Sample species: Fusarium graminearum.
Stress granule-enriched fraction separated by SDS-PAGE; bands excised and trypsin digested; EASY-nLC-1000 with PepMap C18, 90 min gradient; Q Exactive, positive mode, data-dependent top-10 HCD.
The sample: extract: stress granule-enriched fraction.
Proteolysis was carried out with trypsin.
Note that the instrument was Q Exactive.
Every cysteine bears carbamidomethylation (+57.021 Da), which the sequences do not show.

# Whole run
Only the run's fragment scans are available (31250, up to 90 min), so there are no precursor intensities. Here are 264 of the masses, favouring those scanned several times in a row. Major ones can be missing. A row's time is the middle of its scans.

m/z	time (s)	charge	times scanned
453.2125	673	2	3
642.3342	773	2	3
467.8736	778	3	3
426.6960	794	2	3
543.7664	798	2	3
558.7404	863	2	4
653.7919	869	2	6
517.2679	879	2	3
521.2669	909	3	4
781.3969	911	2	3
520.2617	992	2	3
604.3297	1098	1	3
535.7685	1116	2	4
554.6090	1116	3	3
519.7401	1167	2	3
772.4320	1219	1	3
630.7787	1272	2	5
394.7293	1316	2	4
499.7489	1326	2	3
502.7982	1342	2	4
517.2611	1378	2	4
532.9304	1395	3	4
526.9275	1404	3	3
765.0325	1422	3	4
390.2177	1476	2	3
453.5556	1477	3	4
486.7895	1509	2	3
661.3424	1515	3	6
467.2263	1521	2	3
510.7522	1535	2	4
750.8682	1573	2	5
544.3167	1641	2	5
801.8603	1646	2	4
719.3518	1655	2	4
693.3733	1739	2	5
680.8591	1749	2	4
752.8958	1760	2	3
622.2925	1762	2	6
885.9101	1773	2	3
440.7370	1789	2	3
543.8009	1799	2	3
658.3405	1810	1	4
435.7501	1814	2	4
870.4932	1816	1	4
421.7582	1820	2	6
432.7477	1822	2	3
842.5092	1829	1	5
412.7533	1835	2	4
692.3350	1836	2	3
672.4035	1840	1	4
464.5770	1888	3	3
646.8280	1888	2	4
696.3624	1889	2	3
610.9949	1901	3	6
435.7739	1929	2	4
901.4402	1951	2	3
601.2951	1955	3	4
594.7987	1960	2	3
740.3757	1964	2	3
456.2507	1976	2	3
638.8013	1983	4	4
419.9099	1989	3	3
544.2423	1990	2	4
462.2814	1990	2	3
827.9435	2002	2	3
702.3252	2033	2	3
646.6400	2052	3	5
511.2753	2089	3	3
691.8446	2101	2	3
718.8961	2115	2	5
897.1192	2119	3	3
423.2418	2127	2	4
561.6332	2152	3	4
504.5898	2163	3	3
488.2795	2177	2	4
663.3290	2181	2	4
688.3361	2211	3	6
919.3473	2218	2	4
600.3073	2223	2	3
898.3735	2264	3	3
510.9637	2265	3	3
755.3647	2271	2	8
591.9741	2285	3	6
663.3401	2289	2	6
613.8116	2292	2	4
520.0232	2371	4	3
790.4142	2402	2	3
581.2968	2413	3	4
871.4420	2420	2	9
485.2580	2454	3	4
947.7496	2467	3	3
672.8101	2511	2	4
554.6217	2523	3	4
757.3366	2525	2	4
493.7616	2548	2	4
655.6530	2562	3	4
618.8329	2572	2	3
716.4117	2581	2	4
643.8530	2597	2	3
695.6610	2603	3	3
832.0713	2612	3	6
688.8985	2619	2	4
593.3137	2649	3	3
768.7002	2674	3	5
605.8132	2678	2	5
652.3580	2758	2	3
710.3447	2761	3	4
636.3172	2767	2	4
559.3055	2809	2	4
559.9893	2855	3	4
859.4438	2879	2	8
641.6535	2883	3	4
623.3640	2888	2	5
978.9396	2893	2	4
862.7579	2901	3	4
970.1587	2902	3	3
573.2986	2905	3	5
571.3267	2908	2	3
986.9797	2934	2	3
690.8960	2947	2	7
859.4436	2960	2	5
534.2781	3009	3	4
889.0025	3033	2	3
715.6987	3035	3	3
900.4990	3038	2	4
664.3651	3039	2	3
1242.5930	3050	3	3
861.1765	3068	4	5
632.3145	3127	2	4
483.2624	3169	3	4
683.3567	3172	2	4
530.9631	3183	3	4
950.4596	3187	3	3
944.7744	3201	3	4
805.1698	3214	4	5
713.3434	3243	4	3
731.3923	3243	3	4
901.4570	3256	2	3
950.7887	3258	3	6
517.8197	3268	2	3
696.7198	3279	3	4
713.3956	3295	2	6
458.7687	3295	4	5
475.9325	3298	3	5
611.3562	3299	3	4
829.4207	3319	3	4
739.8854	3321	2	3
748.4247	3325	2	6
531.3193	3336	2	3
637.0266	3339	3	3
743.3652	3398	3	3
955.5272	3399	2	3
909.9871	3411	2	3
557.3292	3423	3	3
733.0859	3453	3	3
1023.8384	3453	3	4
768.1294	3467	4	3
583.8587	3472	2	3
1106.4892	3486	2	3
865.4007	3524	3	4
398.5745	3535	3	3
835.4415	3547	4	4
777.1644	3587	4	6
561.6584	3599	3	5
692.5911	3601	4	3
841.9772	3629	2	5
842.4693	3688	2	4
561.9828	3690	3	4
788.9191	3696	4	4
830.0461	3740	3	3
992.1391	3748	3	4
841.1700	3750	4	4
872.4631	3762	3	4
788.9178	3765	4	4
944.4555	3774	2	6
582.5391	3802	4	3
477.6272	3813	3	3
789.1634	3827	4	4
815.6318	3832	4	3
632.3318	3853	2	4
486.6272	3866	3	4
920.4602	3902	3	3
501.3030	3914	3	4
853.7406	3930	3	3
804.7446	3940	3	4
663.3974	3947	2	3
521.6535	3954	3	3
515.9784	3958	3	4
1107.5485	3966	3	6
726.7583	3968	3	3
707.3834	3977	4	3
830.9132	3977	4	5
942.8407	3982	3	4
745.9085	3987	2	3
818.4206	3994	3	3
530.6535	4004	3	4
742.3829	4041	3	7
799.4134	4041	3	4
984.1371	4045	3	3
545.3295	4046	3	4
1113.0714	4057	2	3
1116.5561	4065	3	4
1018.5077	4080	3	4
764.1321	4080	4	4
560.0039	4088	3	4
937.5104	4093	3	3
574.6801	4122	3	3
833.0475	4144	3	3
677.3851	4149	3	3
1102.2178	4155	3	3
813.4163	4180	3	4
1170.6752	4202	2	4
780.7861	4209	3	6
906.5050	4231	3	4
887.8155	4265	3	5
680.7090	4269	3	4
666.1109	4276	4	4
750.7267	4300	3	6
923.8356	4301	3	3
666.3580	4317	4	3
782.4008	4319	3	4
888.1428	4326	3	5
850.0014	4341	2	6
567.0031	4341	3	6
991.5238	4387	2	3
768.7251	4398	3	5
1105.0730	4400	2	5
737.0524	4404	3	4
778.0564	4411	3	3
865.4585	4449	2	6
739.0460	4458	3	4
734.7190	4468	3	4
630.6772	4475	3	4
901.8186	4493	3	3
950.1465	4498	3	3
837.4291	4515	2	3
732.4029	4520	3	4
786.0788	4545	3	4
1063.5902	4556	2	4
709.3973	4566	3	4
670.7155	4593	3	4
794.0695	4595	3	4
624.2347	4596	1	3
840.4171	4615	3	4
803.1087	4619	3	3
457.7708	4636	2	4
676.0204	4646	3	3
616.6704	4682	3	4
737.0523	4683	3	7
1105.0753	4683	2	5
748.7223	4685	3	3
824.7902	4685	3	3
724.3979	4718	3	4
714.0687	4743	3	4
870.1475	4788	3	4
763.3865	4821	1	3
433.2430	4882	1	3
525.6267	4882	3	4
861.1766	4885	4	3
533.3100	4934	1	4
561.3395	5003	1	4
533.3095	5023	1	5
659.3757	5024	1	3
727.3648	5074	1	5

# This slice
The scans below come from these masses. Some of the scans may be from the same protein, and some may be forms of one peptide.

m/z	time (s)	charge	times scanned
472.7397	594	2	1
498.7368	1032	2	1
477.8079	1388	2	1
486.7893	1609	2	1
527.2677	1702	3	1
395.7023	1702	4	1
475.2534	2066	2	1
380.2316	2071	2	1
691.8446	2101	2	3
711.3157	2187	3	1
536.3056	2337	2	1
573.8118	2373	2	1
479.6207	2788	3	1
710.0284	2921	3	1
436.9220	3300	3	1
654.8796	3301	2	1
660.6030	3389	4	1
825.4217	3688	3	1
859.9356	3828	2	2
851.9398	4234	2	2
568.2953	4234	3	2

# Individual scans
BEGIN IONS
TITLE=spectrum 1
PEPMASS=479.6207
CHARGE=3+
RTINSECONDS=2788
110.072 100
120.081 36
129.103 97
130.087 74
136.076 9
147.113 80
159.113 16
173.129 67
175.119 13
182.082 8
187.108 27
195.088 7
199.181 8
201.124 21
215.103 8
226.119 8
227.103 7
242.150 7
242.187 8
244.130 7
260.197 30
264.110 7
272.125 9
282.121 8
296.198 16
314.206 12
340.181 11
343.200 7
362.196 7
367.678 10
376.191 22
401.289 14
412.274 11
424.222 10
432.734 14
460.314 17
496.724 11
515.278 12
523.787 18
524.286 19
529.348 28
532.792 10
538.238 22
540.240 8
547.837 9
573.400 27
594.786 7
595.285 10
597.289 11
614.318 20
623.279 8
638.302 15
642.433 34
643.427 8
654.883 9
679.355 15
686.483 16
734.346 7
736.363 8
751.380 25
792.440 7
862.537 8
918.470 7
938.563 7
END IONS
Top hit: KDVGVDHIISLIK (99%)
Peak labels: 110.072 imm(H) | 129.103 y1-H2O | 130.087 y1-NH3 | 147.113 y1 | 173.129 internal IS-CO | 187.108 internal DV-CO | 201.124 internal IS | 215.103 internal DV | 226.119 b2-H2O | 227.103 b2-NH3 | 242.187 y2-H2O | 244.130 b2 | 260.197 y2 | 272.125 internal DVG | 296.198 internal IIS-H2O | 314.206 internal IIS | 343.200 b3 | 367.678 b7-NH3++ | 376.191 b7++ | 412.274 y7++ | 424.222 b8-NH3++ | 432.734 b8++ | 460.314 y4 | 523.787 b10-H2O++ | 524.286 b10-H2O++ iso1 | 532.792 b10++ | 547.837 y10++ | 573.400 y5 | 597.289 b6-NH3 | 614.318 b6 | 654.883 y12++ | 686.483 y6 | 734.346 b7-NH3 | 751.380 b7 | 938.563 y8

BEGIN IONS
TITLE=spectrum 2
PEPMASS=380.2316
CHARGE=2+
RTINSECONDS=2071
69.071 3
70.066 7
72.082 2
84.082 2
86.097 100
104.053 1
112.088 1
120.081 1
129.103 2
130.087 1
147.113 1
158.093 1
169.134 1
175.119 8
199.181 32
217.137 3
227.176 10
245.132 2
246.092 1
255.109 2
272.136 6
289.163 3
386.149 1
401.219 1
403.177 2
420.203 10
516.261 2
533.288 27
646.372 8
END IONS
Top hit: LLGVTEK (40%); alternatively LLLDGTK (5%); alternatively ILSAEVK (5%)
More than one peptide fits the precursor and some of the fragments.
Peak labels for the leading candidate: 72.082 imm(V) | 84.082 imm(K-NH3) | 86.097 imm(L/I) | 129.103 y1-H2O | 130.087 y1-NH3 | 147.113 y1 | 199.181 a2 | 227.176 b2 | 516.261 y5-NH3 | 533.288 y5 | 646.372 y6

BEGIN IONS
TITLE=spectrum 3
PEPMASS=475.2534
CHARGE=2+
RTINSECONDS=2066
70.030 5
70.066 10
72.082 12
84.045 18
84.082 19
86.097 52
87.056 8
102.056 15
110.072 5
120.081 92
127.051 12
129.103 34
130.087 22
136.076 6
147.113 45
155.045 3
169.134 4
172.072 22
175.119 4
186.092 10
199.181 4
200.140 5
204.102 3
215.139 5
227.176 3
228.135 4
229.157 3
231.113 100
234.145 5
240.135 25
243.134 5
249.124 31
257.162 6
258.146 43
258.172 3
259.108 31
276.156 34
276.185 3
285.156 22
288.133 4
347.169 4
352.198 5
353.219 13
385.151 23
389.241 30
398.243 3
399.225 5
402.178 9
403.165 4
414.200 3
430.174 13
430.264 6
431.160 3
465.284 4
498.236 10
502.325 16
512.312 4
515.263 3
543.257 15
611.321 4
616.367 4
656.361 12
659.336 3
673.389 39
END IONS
Top hit: EFGNIIEK (99%)
Peak labels: 84.045 imm(E-H2O) | 84.082 imm(K-NH3) | 86.097 imm(L/I) | 87.056 imm(N) | 102.056 a1 | 120.081 imm(F) | 129.103 y1-H2O | 130.087 y1-NH3 | 147.113 y1 | 172.072 internal GN | 199.181 internal II-CO | 200.140 internal NI-CO | 227.176 internal II | 228.135 internal NI | 243.134 internal IE | 249.124 a2 | 258.146 y2-H2O | 259.108 b2-H2O | 276.156 y2 | 285.156 internal GNI | 389.241 y3 | 398.243 internal GNII | 430.174 b4-H2O | 431.160 b4-NH3 | 502.325 y4 | 543.257 b5-H2O | 616.367 y5 | 656.361 y6-NH3 | 673.389 y6
Probable second peptide in the scan: LTHLVLSDNPVSK (3+, m/z 474.94): 215.139 b2 | 234.145 y2 | 352.198 b3 | 430.264 y4 | 465.284 b4 | 659.336 y6

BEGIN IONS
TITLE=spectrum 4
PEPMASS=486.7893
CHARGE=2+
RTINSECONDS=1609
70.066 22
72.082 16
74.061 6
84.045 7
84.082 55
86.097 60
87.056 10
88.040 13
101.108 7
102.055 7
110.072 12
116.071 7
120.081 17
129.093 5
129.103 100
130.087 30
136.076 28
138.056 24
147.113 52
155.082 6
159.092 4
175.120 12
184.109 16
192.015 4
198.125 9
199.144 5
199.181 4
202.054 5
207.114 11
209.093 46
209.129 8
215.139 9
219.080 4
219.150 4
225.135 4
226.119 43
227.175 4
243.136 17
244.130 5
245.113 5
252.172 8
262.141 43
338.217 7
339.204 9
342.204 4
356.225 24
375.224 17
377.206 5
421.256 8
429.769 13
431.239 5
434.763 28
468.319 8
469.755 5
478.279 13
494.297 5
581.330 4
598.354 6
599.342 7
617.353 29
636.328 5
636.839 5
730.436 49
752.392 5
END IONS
Top hit: NKIEILDK (99%)
Peak labels: 84.045 imm(E-H2O) | 84.082 imm(K-NH3) | 86.097 imm(L/I) | 87.056 a1 | 88.040 imm(D) | 101.108 imm(K) | 102.055 imm(E) | 129.103 y1-H2O | 130.087 y1-NH3 | 147.113 y1 | 199.181 internal IL-CO | 225.135 b2-H2O | 226.119 b2-NH3 | 227.175 internal IL | 243.136 b4++ | 244.130 y2-H2O | 245.113 y2-NH3 | 262.141 y2 | 338.217 b3-H2O | 339.204 b3-NH3 | 342.204 internal ILD | 356.225 b3 | 375.224 y3 | 421.256 y7-NH3++ | 429.769 y7++ | 478.279 p-NH3++ | 581.330 b5-NH3 | 598.354 b5 | 599.342 y5-H2O | 617.353 y5 | 730.436 y6

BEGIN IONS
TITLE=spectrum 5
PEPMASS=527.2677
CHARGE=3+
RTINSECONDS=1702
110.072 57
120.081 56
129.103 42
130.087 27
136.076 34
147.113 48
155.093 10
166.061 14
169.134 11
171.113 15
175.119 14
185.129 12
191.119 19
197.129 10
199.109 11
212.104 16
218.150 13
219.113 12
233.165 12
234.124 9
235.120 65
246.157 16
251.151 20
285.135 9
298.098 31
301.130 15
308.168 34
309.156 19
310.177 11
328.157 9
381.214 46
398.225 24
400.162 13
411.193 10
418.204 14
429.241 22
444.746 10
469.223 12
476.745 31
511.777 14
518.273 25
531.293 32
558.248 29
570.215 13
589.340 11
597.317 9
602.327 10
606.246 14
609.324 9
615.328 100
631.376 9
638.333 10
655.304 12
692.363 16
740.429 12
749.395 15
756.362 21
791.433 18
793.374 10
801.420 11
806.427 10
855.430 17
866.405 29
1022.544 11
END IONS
Top hit: LFHCPPNVPHYAK (98%)
Peak labels: 110.072 imm(H) | 120.081 imm(F) | 129.103 y1-H2O | 130.087 y1-NH3 | 136.076 imm(Y) | 147.113 y1 | 169.134 internal VP-CO | 197.129 internal VP | 212.104 internal PN | 218.150 y2 | 233.165 a2 | 235.120 internal PH | 285.135 internal FH | 298.098 internal HC | 301.130 internal HY | 308.168 y5++ | 309.156 internal PPN | 328.157 b5++ | 381.214 y3 | 398.225 b3 | 469.223 internal PHYA | 511.777 y9++ | 518.273 y4 | 558.248 b4 | 615.328 y5 | 655.304 b5 | 866.405 b7 | 1022.544 y9

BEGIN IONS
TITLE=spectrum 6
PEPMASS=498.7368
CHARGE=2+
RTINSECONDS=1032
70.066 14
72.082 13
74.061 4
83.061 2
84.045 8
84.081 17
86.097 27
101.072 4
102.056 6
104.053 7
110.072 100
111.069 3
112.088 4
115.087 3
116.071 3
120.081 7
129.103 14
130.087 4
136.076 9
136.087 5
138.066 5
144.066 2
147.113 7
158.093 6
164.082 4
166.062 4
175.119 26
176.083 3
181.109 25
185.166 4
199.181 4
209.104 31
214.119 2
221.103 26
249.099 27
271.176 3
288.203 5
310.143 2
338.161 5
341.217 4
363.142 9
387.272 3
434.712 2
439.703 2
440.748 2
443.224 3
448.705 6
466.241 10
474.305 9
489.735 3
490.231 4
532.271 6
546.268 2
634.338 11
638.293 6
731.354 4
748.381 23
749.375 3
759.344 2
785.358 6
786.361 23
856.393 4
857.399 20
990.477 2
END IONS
Top hit: (-17.03)-QHNCSVIR (99%)
Peak labels: 72.082 imm(V) | 84.045 a1 | 86.097 imm(L/I) | 101.072 imm(Q) | 110.072 imm(H) | 112.088 imm(R-NH3) | 158.093 y1-NH3 | 175.119 y1 | 221.103 a2 | 249.099 b2 | 271.176 y2-NH3 | 288.203 y2 | 363.142 b3 | 387.272 y3 | 434.712 y7-NH3++ | 443.224 y7++ | 474.305 y4 | 489.735 p-H2O++ | 490.231 p-NH3++ | 634.338 y5 | 731.354 y6-NH3 | 748.381 y6
Probable second peptide in the scan: HAFGDQYR (2+, m/z 497.23): 209.104 b2 | 466.241 y3 | 638.293 y5 | 785.358 y6 | 856.393 y7

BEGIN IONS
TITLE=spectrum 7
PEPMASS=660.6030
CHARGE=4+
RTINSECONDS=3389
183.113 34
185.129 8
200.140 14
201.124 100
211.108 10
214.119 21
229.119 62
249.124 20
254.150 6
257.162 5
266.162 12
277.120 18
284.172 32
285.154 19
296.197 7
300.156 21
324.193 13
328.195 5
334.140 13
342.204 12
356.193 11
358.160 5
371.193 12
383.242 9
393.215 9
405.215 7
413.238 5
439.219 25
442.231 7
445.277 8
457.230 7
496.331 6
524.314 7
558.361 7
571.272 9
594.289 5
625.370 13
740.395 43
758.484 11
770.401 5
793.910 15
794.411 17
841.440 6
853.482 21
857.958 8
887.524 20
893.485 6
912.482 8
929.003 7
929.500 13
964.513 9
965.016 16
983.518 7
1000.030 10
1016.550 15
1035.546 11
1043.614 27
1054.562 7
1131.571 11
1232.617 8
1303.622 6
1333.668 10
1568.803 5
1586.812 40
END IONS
Top hit: EVLDIAAAAAKPGVTTDYIDELVHK (99%)
Peak labels: 185.129 internal IA | 200.140 internal AK | 201.124 a2 | 211.108 b2-H2O | 214.119 internal AAA | 229.119 b2 | 254.150 internal PGV | 266.162 y2-H2O | 284.172 y2 | 300.156 internal DIA | 324.193 b3-H2O | 342.204 b3 | 358.160 internal IDE | 371.193 internal DIAA | 383.242 y3 | 413.238 internal LDIA | 439.219 b4-H2O | 457.230 b4 | 496.331 y4 | 571.272 internal PGVTTD | 625.370 y5 | 740.395 y6 | 793.910 y14++ | 794.411 y14++ iso1 | 853.482 y7 | 857.958 y15++ | 929.003 y17++ | 929.500 y17++ iso1 | 964.513 y18++ | 965.016 y18++ iso1 | 1000.030 y19++ | 1016.550 y8 | 1035.546 y20++ | 1131.571 y9 | 1232.617 y10 | 1333.668 y11 | 1568.803 y14-H2O | 1586.812 y14

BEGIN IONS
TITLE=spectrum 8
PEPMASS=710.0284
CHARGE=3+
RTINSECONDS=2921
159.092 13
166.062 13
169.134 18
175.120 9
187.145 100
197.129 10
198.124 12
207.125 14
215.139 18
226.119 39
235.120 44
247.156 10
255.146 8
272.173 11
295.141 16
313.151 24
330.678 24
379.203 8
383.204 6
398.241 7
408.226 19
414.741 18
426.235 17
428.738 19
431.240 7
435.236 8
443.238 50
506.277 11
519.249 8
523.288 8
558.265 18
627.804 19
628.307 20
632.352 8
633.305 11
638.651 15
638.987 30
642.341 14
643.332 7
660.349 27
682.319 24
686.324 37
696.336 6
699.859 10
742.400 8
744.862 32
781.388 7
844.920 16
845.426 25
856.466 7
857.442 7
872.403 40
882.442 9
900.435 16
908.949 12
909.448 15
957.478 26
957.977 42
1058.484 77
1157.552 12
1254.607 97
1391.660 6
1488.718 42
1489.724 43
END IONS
Top hit: TLPQSIPHPVWWQDGNPR (99%)
Peak labels: 159.092 imm(W) | 175.120 y1 | 187.145 a2 | 197.129 b2-H2O | 198.124 internal PQ-CO | 207.125 internal PH-CO | 215.139 b2 | 226.119 internal PQ | 235.120 internal PH | 255.146 y2-NH3 | 272.173 y2 | 295.141 internal PQS-H2O | 313.151 internal PQS | 426.235 internal LPQS | 428.738 b8-H2O++ | 431.240 internal PHPV | 435.236 internal SIPH | 443.238 y4 | 523.288 internal PQSIP | 558.265 y5 | 627.804 y10++ | 628.307 y10++ iso1 | 638.651 y16+++ | 638.987 y16+++ iso1 | 660.349 internal PQSIPH | 686.324 y6 | 696.336 y11++ | 744.862 y12++ | 844.920 y14++ | 845.426 y14++ iso1 | 856.466 b8-H2O | 872.403 y7 | 900.435 y15-NH3++ | 908.949 y15++ | 909.448 y15++ iso1 | 957.478 y16++ | 957.977 y16++ iso1 | 1058.484 y8 | 1157.552 y9 | 1254.607 y10 | 1391.660 y11 | 1488.718 y12 | 1489.724 y12 iso1

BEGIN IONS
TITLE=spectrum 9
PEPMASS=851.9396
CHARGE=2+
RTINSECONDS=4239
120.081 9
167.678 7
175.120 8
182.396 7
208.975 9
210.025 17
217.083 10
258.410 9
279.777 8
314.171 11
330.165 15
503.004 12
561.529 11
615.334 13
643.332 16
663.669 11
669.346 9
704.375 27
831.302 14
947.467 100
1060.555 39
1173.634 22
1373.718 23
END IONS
Top hit: TDLAELIGADLGVMER (90%)
Peak labels: 175.120 y1 | 217.083 b2 | 314.171 internal LAE | 330.165 b3 | 615.334 a6 | 643.332 b6 | 704.375 y6 | 947.467 y9 | 1060.555 y10 | 1173.634 y11 | 1373.718 y13

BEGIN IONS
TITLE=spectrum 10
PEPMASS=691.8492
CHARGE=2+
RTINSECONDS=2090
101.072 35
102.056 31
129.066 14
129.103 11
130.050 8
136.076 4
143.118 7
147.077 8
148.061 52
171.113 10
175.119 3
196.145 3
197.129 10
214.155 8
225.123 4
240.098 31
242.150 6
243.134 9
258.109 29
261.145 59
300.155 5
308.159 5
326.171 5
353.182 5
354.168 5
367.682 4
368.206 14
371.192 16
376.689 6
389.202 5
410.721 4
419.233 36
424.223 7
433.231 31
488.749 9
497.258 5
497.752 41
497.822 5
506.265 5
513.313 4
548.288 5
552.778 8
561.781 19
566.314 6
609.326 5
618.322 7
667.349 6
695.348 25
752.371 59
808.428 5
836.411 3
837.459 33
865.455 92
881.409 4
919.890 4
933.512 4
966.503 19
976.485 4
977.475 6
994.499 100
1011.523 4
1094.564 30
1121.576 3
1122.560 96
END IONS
Top hit: GGPRPTEGLEQLE (99%)
Peak labels: 101.072 imm(Q) | 102.056 imm(E) | 130.050 y1-H2O | 143.118 internal GL-CO | 148.061 y1 | 171.113 internal GL | 214.155 internal QL-CO | 240.098 internal EQ-H2O | 242.150 internal QL | 243.134 y2-H2O | 258.109 internal EQ | 261.145 y2 | 300.155 internal EGL | 367.682 b8-H2O++ | 368.206 b4 | 371.192 y3-H2O | 376.689 b8++ | 389.202 y3 | 424.223 b9-H2O++ | 433.231 b9++ | 488.749 b10-H2O++ | 497.752 b10++ | 552.778 b11-H2O++ | 561.781 b11++ | 618.322 b12++ | 667.349 a7 | 695.348 b7 | 752.371 b8 | 837.459 a9 | 865.455 b9 | 966.503 a10 | 976.485 b10-H2O | 977.475 b10-NH3 | 994.499 b10 | 1094.564 a11 | 1122.560 b11

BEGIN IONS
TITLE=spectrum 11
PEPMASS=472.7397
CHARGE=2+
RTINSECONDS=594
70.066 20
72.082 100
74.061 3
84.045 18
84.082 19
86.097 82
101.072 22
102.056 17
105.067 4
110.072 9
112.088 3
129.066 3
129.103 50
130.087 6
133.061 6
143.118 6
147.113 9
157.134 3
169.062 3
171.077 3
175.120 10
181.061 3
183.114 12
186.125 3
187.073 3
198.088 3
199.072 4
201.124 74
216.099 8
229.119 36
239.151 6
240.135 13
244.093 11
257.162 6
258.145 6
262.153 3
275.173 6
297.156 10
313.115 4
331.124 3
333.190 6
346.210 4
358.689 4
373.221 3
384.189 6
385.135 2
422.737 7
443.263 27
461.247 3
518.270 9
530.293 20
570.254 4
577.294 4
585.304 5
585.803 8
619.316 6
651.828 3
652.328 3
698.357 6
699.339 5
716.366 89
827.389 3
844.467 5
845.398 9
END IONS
Top hit: VEGESPAQK (99%)
Peak labels: 70.066 imm(P) | 72.082 imm(V) | 84.045 imm(E-H2O) | 84.082 imm(K-NH3) | 101.072 imm(Q) | 102.056 imm(E) | 129.103 y1-H2O | 130.087 y1-NH3 | 147.113 y1 | 169.062 internal EG-H2O | 187.073 internal EG | 201.124 a2 | 229.119 b2 | 257.162 y2-H2O | 258.145 a3 | 275.173 y2 | 297.156 internal PAQ | 346.210 y3 | 384.189 internal SPAQ | 443.263 y4 | 530.293 y5 | 699.339 y7-NH3 | 716.366 y7 | 827.389 y8-H2O | 845.398 y8

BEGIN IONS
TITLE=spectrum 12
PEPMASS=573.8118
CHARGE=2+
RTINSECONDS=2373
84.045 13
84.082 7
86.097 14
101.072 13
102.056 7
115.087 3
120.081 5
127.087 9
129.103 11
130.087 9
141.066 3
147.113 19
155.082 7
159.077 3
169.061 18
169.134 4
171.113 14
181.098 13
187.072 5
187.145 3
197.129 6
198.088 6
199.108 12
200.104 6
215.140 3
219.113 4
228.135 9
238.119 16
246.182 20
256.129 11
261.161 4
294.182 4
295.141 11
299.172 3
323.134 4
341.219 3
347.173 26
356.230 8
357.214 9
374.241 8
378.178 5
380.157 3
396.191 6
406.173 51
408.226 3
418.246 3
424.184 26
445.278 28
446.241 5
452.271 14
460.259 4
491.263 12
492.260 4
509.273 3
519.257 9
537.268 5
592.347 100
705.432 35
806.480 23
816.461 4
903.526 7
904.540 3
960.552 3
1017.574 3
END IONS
Top hit: EGGPTIFAQVK (99%)
Peak labels: 84.045 imm(E-H2O) | 84.082 imm(K-NH3) | 86.097 imm(L/I) | 101.072 imm(Q) | 102.056 a1 | 120.081 imm(F) | 127.087 internal GP-CO | 129.103 y1-H2O | 130.087 y1-NH3 | 147.113 y1 | 155.082 internal GP | 159.077 a2 | 169.061 b2-H2O | 171.113 internal PT-CO | 181.098 internal PT-H2O | 187.072 b2 | 187.145 internal TI-CO | 197.129 internal TI-H2O | 199.108 internal PT | 200.104 internal AQ | 215.140 internal TI | 219.113 internal FA | 228.135 internal QV | 238.119 internal GPT-H2O | 246.182 y2 | 256.129 internal GPT | 261.161 internal IF | 299.172 internal AQV | 323.134 b4-H2O | 347.173 internal FAQ | 356.230 y3-H2O | 357.214 y3-NH3 | 374.241 y3 | 424.184 b5-H2O | 445.278 y4 | 446.241 internal FAQV | 452.271 y8++ | 460.259 internal IFAQ | 537.268 b6-H2O | 592.347 y5 | 705.432 y6 | 806.480 y7 | 903.526 y8 | 960.552 y9 | 1017.574 y10

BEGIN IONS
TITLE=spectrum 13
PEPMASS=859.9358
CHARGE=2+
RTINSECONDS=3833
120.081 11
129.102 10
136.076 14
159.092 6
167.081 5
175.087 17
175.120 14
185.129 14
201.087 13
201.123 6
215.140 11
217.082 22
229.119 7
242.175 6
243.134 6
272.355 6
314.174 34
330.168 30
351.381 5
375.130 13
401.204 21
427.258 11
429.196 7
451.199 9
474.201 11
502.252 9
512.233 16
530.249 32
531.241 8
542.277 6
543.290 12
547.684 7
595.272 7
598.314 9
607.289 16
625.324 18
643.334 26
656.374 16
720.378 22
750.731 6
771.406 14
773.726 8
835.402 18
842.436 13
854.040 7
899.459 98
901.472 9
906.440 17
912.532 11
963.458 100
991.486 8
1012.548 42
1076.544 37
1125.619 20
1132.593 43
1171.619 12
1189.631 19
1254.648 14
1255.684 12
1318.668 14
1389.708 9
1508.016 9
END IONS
Compared with scan 9, the neutral mass is about 15.99 Da heavier. Recurring here: scan 9's b2, b3, b6 and y1. Moved by the same mass: scan 9's y6 to 720.378, y9 to 963.458, y10 to 1076.544, y11 to 1189.631, y13 to 1389.708.
Top hit: TDLAELIGADLGVM(+15.99)ER (99%)
Peak labels: 175.120 y1 | 185.129 internal LA | 201.087 internal AE | 201.123 internal DL-CO | 215.140 internal EL-CO | 217.082 b2 | 229.119 internal DL | 243.134 internal EL | 314.174 internal LAE | 330.168 b3 | 401.204 b4 | 427.258 internal LAEL | 451.199 y3 | 502.252 a5 | 512.233 b5-H2O | 530.249 b5 | 543.290 y5-CH4SO | 607.289 y5 | 625.324 b6-H2O | 643.334 b6 | 656.374 y6-CH4SO | 720.378 y6 | 771.406 y7-CH4SO | 835.402 y7 | 842.436 y8-CH4SO | 899.459 y9-CH4SO | 906.440 y8 | 963.458 y9 | 1012.548 y10-CH4SO | 1076.544 y10 | 1171.619 y11-H2O | 1189.631 y11 | 1318.668 y12 | 1389.708 y13

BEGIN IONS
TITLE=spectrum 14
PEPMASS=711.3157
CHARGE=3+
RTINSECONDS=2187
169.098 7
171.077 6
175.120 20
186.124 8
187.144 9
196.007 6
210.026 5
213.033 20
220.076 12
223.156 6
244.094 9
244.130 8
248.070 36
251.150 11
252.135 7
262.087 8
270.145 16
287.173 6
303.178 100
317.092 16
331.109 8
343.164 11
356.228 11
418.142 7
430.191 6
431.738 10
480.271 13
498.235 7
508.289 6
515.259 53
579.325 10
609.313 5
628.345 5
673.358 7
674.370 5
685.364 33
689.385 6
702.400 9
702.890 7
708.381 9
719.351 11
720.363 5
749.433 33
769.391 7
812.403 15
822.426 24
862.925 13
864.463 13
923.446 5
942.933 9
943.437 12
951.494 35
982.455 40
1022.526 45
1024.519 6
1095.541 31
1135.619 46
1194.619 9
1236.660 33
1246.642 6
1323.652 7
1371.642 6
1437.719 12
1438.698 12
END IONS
Top hit: SCCTSVNEVICHGIPDQR (99%)
Peak labels: 175.120 y1 | 220.076 a2 | 244.094 internal NE | 248.070 b2 | 262.087 internal CT | 303.178 y2 | 343.164 internal VNE | 498.235 y4-NH3 | 515.259 y4 | 628.345 y5 | 685.364 y6 | 719.351 y12++ | 812.403 y14++ | 822.426 y7 | 862.925 y15++ | 982.455 y8 | 1095.541 y9 | 1194.619 y10 | 1323.652 y11

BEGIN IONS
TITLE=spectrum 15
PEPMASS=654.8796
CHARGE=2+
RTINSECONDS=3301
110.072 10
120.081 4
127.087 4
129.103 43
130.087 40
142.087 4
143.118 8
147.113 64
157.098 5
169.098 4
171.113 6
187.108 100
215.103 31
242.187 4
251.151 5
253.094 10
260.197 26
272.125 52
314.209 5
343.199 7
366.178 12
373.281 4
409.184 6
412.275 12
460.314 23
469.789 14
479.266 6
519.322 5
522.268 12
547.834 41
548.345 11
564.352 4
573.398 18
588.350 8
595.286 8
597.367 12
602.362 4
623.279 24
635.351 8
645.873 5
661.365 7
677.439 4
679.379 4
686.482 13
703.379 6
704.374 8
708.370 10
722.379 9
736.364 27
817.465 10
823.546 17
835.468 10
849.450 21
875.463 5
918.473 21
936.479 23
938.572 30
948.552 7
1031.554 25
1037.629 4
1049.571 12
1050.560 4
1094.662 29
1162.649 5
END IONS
Against scan 1, the neutral mass is about 128.10 Da lighter. Recurring here: that scan's y1, y2, y4, y5, y6, y7++, y8 and y10++. Moved by the same mass: that scan's b3 to 215.103 (b2 here), b7 to 623.279 (b6 here).
Top hit: DVGVDHIISLIK (99%)
Peak labels: 110.072 imm(H) | 129.103 y1-H2O | 130.087 y1-NH3 | 147.113 y1 | 157.098 internal VG | 187.108 a2 | 215.103 b2 | 242.187 y2-H2O | 251.151 internal HI | 253.094 internal DH | 260.197 y2 | 272.125 b3 | 314.209 internal IIS | 366.178 internal DHI | 373.281 y3 | 409.184 internal GVDH | 412.275 y7++ | 460.314 y4 | 469.789 y8++ | 479.266 internal DHII | 519.322 y9++ | 547.834 y10++ | 573.398 y5 | 595.286 a6 | 597.367 y11++ | 623.279 b6 | 645.873 p-H2O++ | 686.482 y6 | 708.370 a7 | 736.364 b7 | 823.546 y7 | 849.450 b8 | 918.473 b9-H2O | 936.479 b9 | 938.572 y8 | 1031.554 b10-H2O | 1037.629 y9 | 1049.571 b10 | 1094.662 y10 | 1162.649 b11

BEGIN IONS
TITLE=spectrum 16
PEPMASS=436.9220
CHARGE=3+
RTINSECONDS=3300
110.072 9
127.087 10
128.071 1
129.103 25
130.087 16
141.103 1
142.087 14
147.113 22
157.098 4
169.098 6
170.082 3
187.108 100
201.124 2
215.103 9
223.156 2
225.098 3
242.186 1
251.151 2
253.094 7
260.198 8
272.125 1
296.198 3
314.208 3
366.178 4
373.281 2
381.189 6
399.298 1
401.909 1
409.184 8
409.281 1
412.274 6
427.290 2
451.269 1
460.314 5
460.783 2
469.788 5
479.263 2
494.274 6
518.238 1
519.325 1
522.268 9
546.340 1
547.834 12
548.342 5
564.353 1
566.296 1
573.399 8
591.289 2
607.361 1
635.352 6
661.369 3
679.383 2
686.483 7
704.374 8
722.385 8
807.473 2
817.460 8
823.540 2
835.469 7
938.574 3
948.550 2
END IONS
The same neutral mass as scan 15, in a different charge state and at about the same time. The peaks in common include that scan's y5, y6, y7, y7++, y8, y8++, y9++ and y10++.
Top hit: DVGVDHIISLIK (99%)
Peak labels: 110.072 imm(H) | 129.103 y1-H2O | 130.087 y1-NH3 | 147.113 y1 | 157.098 internal VG | 187.108 a2 | 201.124 internal IS | 215.103 b2 | 223.156 internal HI-CO | 225.098 internal DH-CO | 242.186 y2-H2O | 251.151 internal HI | 253.094 internal DH | 260.198 y2 | 272.125 b3 | 296.198 internal IIS-H2O | 314.208 internal IIS | 366.178 internal DHI | 373.281 y3 | 409.184 internal GVDH | 412.274 y7++ | 427.290 internal IISL | 451.269 internal HIIS | 460.314 y4 | 460.783 y8-H2O++ | 469.788 y8++ | 479.263 internal DHII | 519.325 y9++ | 547.834 y10++ | 573.399 y5 | 686.483 y6 | 823.540 y7 | 938.574 y8

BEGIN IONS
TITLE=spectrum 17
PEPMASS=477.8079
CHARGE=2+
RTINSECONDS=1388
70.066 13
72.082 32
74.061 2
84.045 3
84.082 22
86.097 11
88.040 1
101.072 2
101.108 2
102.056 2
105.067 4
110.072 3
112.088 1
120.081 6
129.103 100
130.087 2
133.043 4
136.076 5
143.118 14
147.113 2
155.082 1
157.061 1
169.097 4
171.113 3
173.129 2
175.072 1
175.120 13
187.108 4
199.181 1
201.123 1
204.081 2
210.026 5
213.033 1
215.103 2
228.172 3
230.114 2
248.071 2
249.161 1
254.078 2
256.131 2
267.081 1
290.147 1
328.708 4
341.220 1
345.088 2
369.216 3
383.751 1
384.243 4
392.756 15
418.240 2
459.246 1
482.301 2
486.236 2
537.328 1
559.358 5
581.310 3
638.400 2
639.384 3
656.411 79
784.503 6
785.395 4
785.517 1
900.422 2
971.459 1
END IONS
Top hit: AVKPGTLIR (65%)
Peak labels: 70.066 imm(P) | 72.082 imm(V) | 74.061 imm(T) | 84.082 imm(K-NH3) | 86.097 imm(L/I) | 101.108 imm(K) | 112.088 imm(R-NH3) | 143.118 a2 | 155.082 internal PG | 171.113 b2 | 175.120 y1 | 228.172 internal VK | 256.131 internal PGT | 328.708 y6++ | 369.216 internal PGTL | 383.751 y7-H2O++ | 384.243 y7-NH3++ | 392.756 y7++ | 482.301 internal PGTLI | 559.358 y5 | 638.400 y6-H2O | 639.384 y6-NH3 | 656.411 y6 | 784.503 y7

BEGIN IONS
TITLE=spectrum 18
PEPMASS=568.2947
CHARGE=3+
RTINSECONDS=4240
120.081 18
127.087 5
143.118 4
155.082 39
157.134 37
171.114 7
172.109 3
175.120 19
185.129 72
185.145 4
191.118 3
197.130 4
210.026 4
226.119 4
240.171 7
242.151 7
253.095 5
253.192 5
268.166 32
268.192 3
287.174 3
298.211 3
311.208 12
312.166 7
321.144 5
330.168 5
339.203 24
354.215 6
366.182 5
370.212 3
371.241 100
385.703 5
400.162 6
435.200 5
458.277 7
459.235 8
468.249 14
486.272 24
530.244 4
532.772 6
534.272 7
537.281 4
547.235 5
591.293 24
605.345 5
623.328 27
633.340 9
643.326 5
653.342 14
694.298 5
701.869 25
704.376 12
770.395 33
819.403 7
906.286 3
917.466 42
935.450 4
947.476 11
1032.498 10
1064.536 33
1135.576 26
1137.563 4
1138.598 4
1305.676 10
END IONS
Same neutral mass as scan 9, at another charge and at about the same time. Recurring here: that scan's b3, b6, y1, y6 and y9.
Top hit: TDLAELIGADLGVMER (90%)
Peak labels: 175.120 y1 | 330.168 b3 | 435.200 y3 | 530.244 b5 | 534.272 y4 | 591.293 y5 | 643.326 b6 | 704.376 y6 | 819.403 y7 | 947.476 y9
Probable second peptide in the scan: IALPGLAFFFHDPVR (3+, m/z 567.32): 185.129 b2 | 298.211 b3 | 371.241 y3 | 486.272 y4 | 623.328 y5 | 770.395 y6 | 917.466 y7 | 1064.536 y8 | 1135.576 y9 | 1305.676 y11

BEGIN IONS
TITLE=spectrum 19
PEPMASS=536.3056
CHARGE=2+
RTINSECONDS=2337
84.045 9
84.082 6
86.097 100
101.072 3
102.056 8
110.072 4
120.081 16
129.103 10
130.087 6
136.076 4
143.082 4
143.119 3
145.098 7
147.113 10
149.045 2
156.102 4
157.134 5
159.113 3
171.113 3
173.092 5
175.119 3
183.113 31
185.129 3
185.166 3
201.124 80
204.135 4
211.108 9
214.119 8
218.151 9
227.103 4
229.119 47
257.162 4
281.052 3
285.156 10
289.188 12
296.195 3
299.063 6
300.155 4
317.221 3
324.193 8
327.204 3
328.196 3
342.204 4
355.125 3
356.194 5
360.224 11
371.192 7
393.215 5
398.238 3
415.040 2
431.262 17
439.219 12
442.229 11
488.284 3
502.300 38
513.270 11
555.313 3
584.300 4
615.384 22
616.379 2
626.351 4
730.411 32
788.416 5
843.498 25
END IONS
Top hit: EVLDIAAAAAK (99%)
Peak labels: 84.045 imm(E-H2O) | 84.082 imm(K-NH3) | 86.097 imm(L/I) | 102.056 a1 | 129.103 y1-H2O | 130.087 y1-NH3 | 143.082 internal AA | 147.113 y1 | 157.134 internal IA-CO | 185.129 internal IA | 201.124 a2 | 211.108 b2-H2O | 214.119 internal AAA | 218.151 y2 | 229.119 b2 | 285.156 internal AAAA | 289.188 y3 | 300.155 internal DIA | 324.193 b3-H2O | 327.204 internal IAAA | 342.204 b3 | 360.224 y4 | 371.192 internal DIAA | 431.262 y5 | 439.219 b4-H2O | 502.300 y6 | 615.384 y7 | 730.411 y8 | 843.498 y9

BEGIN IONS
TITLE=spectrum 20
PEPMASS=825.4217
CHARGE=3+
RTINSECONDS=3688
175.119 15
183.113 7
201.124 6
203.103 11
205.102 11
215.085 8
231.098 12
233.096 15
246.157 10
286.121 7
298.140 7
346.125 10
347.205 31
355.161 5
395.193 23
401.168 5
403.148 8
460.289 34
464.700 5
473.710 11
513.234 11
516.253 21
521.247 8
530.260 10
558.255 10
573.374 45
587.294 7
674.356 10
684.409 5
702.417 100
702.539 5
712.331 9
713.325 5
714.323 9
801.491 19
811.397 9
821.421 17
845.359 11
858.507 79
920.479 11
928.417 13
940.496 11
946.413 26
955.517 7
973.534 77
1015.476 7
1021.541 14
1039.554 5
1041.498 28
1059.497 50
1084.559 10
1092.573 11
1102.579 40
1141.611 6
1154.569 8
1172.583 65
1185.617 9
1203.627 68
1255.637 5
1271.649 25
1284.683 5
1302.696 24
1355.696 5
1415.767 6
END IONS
Top hit: MTAQFEHTLLVTEDGVEILTAR (99%)
Peak labels: 175.119 y1 | 183.113 internal VT-H2O | 201.124 internal VT | 203.103 internal TE-CO | 205.102 a2 | 215.085 b2-H2O | 231.098 internal TE | 233.096 b2 | 246.157 y2 | 286.121 b3-H2O | 346.125 internal TED | 347.205 y3 | 401.168 internal EDGV | 403.148 internal TEDG | 460.289 y4 | 464.700 b8-H2O++ | 473.710 b8++ | 521.247 b9-H2O++ | 573.374 y5 | 684.409 y6-H2O | 702.417 y6 | 801.491 y7 | 845.359 b7 | 858.507 y8 | 946.413 b8 | 955.517 y9-H2O | 973.534 y9 | 1059.497 b9 | 1084.559 y10-H2O | 1102.579 y10 | 1154.569 b10-H2O | 1172.583 b10 | 1185.617 y11-H2O | 1203.627 y11 | 1271.649 b11 | 1284.683 y12-H2O | 1302.696 y12 | 1415.767 y13

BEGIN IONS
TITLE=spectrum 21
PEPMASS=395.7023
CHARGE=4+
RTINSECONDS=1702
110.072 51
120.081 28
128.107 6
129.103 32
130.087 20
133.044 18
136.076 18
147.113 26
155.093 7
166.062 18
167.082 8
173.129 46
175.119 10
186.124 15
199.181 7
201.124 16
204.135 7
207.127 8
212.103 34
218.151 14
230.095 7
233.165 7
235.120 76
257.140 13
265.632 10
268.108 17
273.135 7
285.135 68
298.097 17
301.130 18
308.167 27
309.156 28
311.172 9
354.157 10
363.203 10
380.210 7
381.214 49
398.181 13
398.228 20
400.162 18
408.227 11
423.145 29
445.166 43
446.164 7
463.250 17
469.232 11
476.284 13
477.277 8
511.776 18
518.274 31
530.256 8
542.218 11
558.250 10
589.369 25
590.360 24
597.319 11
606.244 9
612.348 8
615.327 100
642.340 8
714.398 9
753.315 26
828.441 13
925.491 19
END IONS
Same neutral mass as scan 5, at another charge and at about the same time. Recurring here: scan 5's b4, y1, y2, y3, y4, y5, y5++ and y9++.
Top hit: LFHCPPNVPHYAK (99%)
Peak labels: 110.072 imm(H) | 120.081 imm(F) | 129.103 y1-H2O | 130.087 y1-NH3 | 133.044 imm(C(cam)) | 136.076 imm(Y) | 147.113 y1 | 201.124 y2-NH3 | 218.151 y2 | 233.165 a2 | 308.167 y5++ | 309.156 internal PPN | 311.172 internal PNV | 363.203 y3-H2O | 380.210 b3-H2O | 381.214 y3 | 398.181 internal PHY | 408.227 internal PPNV | 445.166 internal FHC | 463.250 y8++ | 511.776 y9++ | 518.274 y4 | 530.256 a4 | 542.218 internal FHCP | 558.250 b4 | 615.327 y5 | 642.340 internal PPNVPH | 714.398 y6 | 828.441 y7 | 925.491 y8

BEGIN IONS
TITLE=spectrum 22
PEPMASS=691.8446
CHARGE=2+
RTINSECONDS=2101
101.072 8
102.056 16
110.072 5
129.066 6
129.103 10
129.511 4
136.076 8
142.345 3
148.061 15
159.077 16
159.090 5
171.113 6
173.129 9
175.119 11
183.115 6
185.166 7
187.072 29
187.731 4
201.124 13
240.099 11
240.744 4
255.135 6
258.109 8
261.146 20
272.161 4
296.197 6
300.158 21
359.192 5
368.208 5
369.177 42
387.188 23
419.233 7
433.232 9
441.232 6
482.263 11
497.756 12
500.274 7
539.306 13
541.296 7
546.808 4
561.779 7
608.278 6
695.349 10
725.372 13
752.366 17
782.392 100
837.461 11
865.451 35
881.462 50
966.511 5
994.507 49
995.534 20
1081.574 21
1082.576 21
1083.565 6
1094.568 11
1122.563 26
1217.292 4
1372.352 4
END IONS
Same precursor as scan 10 and at about the same time. Shared peaks include scan 10's b9, b9++, b10, b10++, b11, b11++, y1 and y2.
Top hit: GGPRPTEGLEQLE (90%)
Peak labels: 101.072 imm(Q) | 102.056 imm(E) | 148.061 y1 | 261.146 y2 | 300.158 internal EGL | 368.208 b4 | 433.232 b9++ | 497.756 b10++ | 561.779 b11++ | 695.349 b7 | 752.366 b8 | 837.461 a9 | 865.451 b9 | 966.511 a10 | 994.507 b10 | 1094.568 a11 | 1122.563 b11

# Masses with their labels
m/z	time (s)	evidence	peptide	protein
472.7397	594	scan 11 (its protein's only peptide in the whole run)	VEGESPAQK	NCS2 (rests on one peptide)
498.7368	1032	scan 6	(-17.03)-QHNCSVIR	Methionine aminopeptidase (A0A2H3FUC1)
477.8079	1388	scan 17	AVKPGTLIR (uncertain)	Methionine aminopeptidase (A0A2H3FUC1), if the peptide is right
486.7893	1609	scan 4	NKIEILDK	Methionine aminopeptidase (A0A2H3FUC1)
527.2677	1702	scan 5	LFHCPPNVPHYAK	Methionine aminopeptidase (A0A2H3FUC1)
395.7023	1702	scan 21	LFHCPPNVPHYAK	Methionine aminopeptidase (A0A2H3FUC1)
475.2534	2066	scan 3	EFGNIIEK	Methionine aminopeptidase (A0A2H3FUC1)
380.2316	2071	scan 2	LLGVTEK (only a guess)	TIF34, if the peptide is right
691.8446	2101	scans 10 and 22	GGPRPTEGLEQLE	CobW/HypB/UreG nucleotide-binding domain-containing protein (A0A2H3GDX8)
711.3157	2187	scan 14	SCCTSVNEVICHGIPDQR	Methionine aminopeptidase (A0A2H3FUC1)
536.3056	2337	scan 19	EVLDIAAAAAK	Methionine aminopeptidase (A0A2H3FUC1)
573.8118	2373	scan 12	EGGPTIFAQVK	CobW/HypB/UreG nucleotide-binding domain-containing protein (A0A2H3GDX8)
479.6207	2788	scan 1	KDVGVDHIISLIK	CobW/HypB/UreG nucleotide-binding domain-containing protein (A0A2H3GDX8)
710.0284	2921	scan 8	TLPQSIPHPVWWQDGNPR	Methionine aminopeptidase (A0A2H3FUC1)
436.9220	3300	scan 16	DVGVDHIISLIK	CobW/HypB/UreG nucleotide-binding domain-containing protein (A0A2H3GDX8)
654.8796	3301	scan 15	DVGVDHIISLIK	CobW/HypB/UreG nucleotide-binding domain-containing protein (A0A2H3GDX8)
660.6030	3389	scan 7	EVLDIAAAAAKPGVTTDYIDELVHK	Methionine aminopeptidase (A0A2H3FUC1)
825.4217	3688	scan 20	MTAQFEHTLLVTEDGVEILTAR	Methionine aminopeptidase (A0A2H3FUC1)
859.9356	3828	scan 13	TDLAELIGADLGVM(+15.99)ER	CobW/HypB/UreG nucleotide-binding domain-containing protein (A0A2H3GDX8)
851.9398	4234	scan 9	TDLAELIGADLGVMER	CobW/HypB/UreG nucleotide-binding domain-containing protein (A0A2H3GDX8)
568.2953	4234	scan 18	TDLAELIGADLGVMER	CobW/HypB/UreG nucleotide-binding domain-containing protein (A0A2H3GDX8)

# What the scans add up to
- Scans 1, 9, 10, 12, 13, 15, 16, 18 and 22: 5 peptides of CobW/HypB/UreG nucleotide-binding domain-containing protein (FUG_LOCUS72893, A0A2H3GDX8, Gibberella zeae). These scans cover residues 184-199, 206-229 and 245-257 of its 257 residues.
- Scans 3, 4, 5, 6, 7, 8, 14, 19, 20 and 21: 9 peptides of Methionine aminopeptidase (FUG_LOCUS580675, A0A2H3FUC1, Gibberella zeae). These scans cover residues 102-119, 128-135, 150-174, 194-211, 276-283, 287-294, 304-316 and 358-379 of its 400 residues. Scan 17 may belong here too.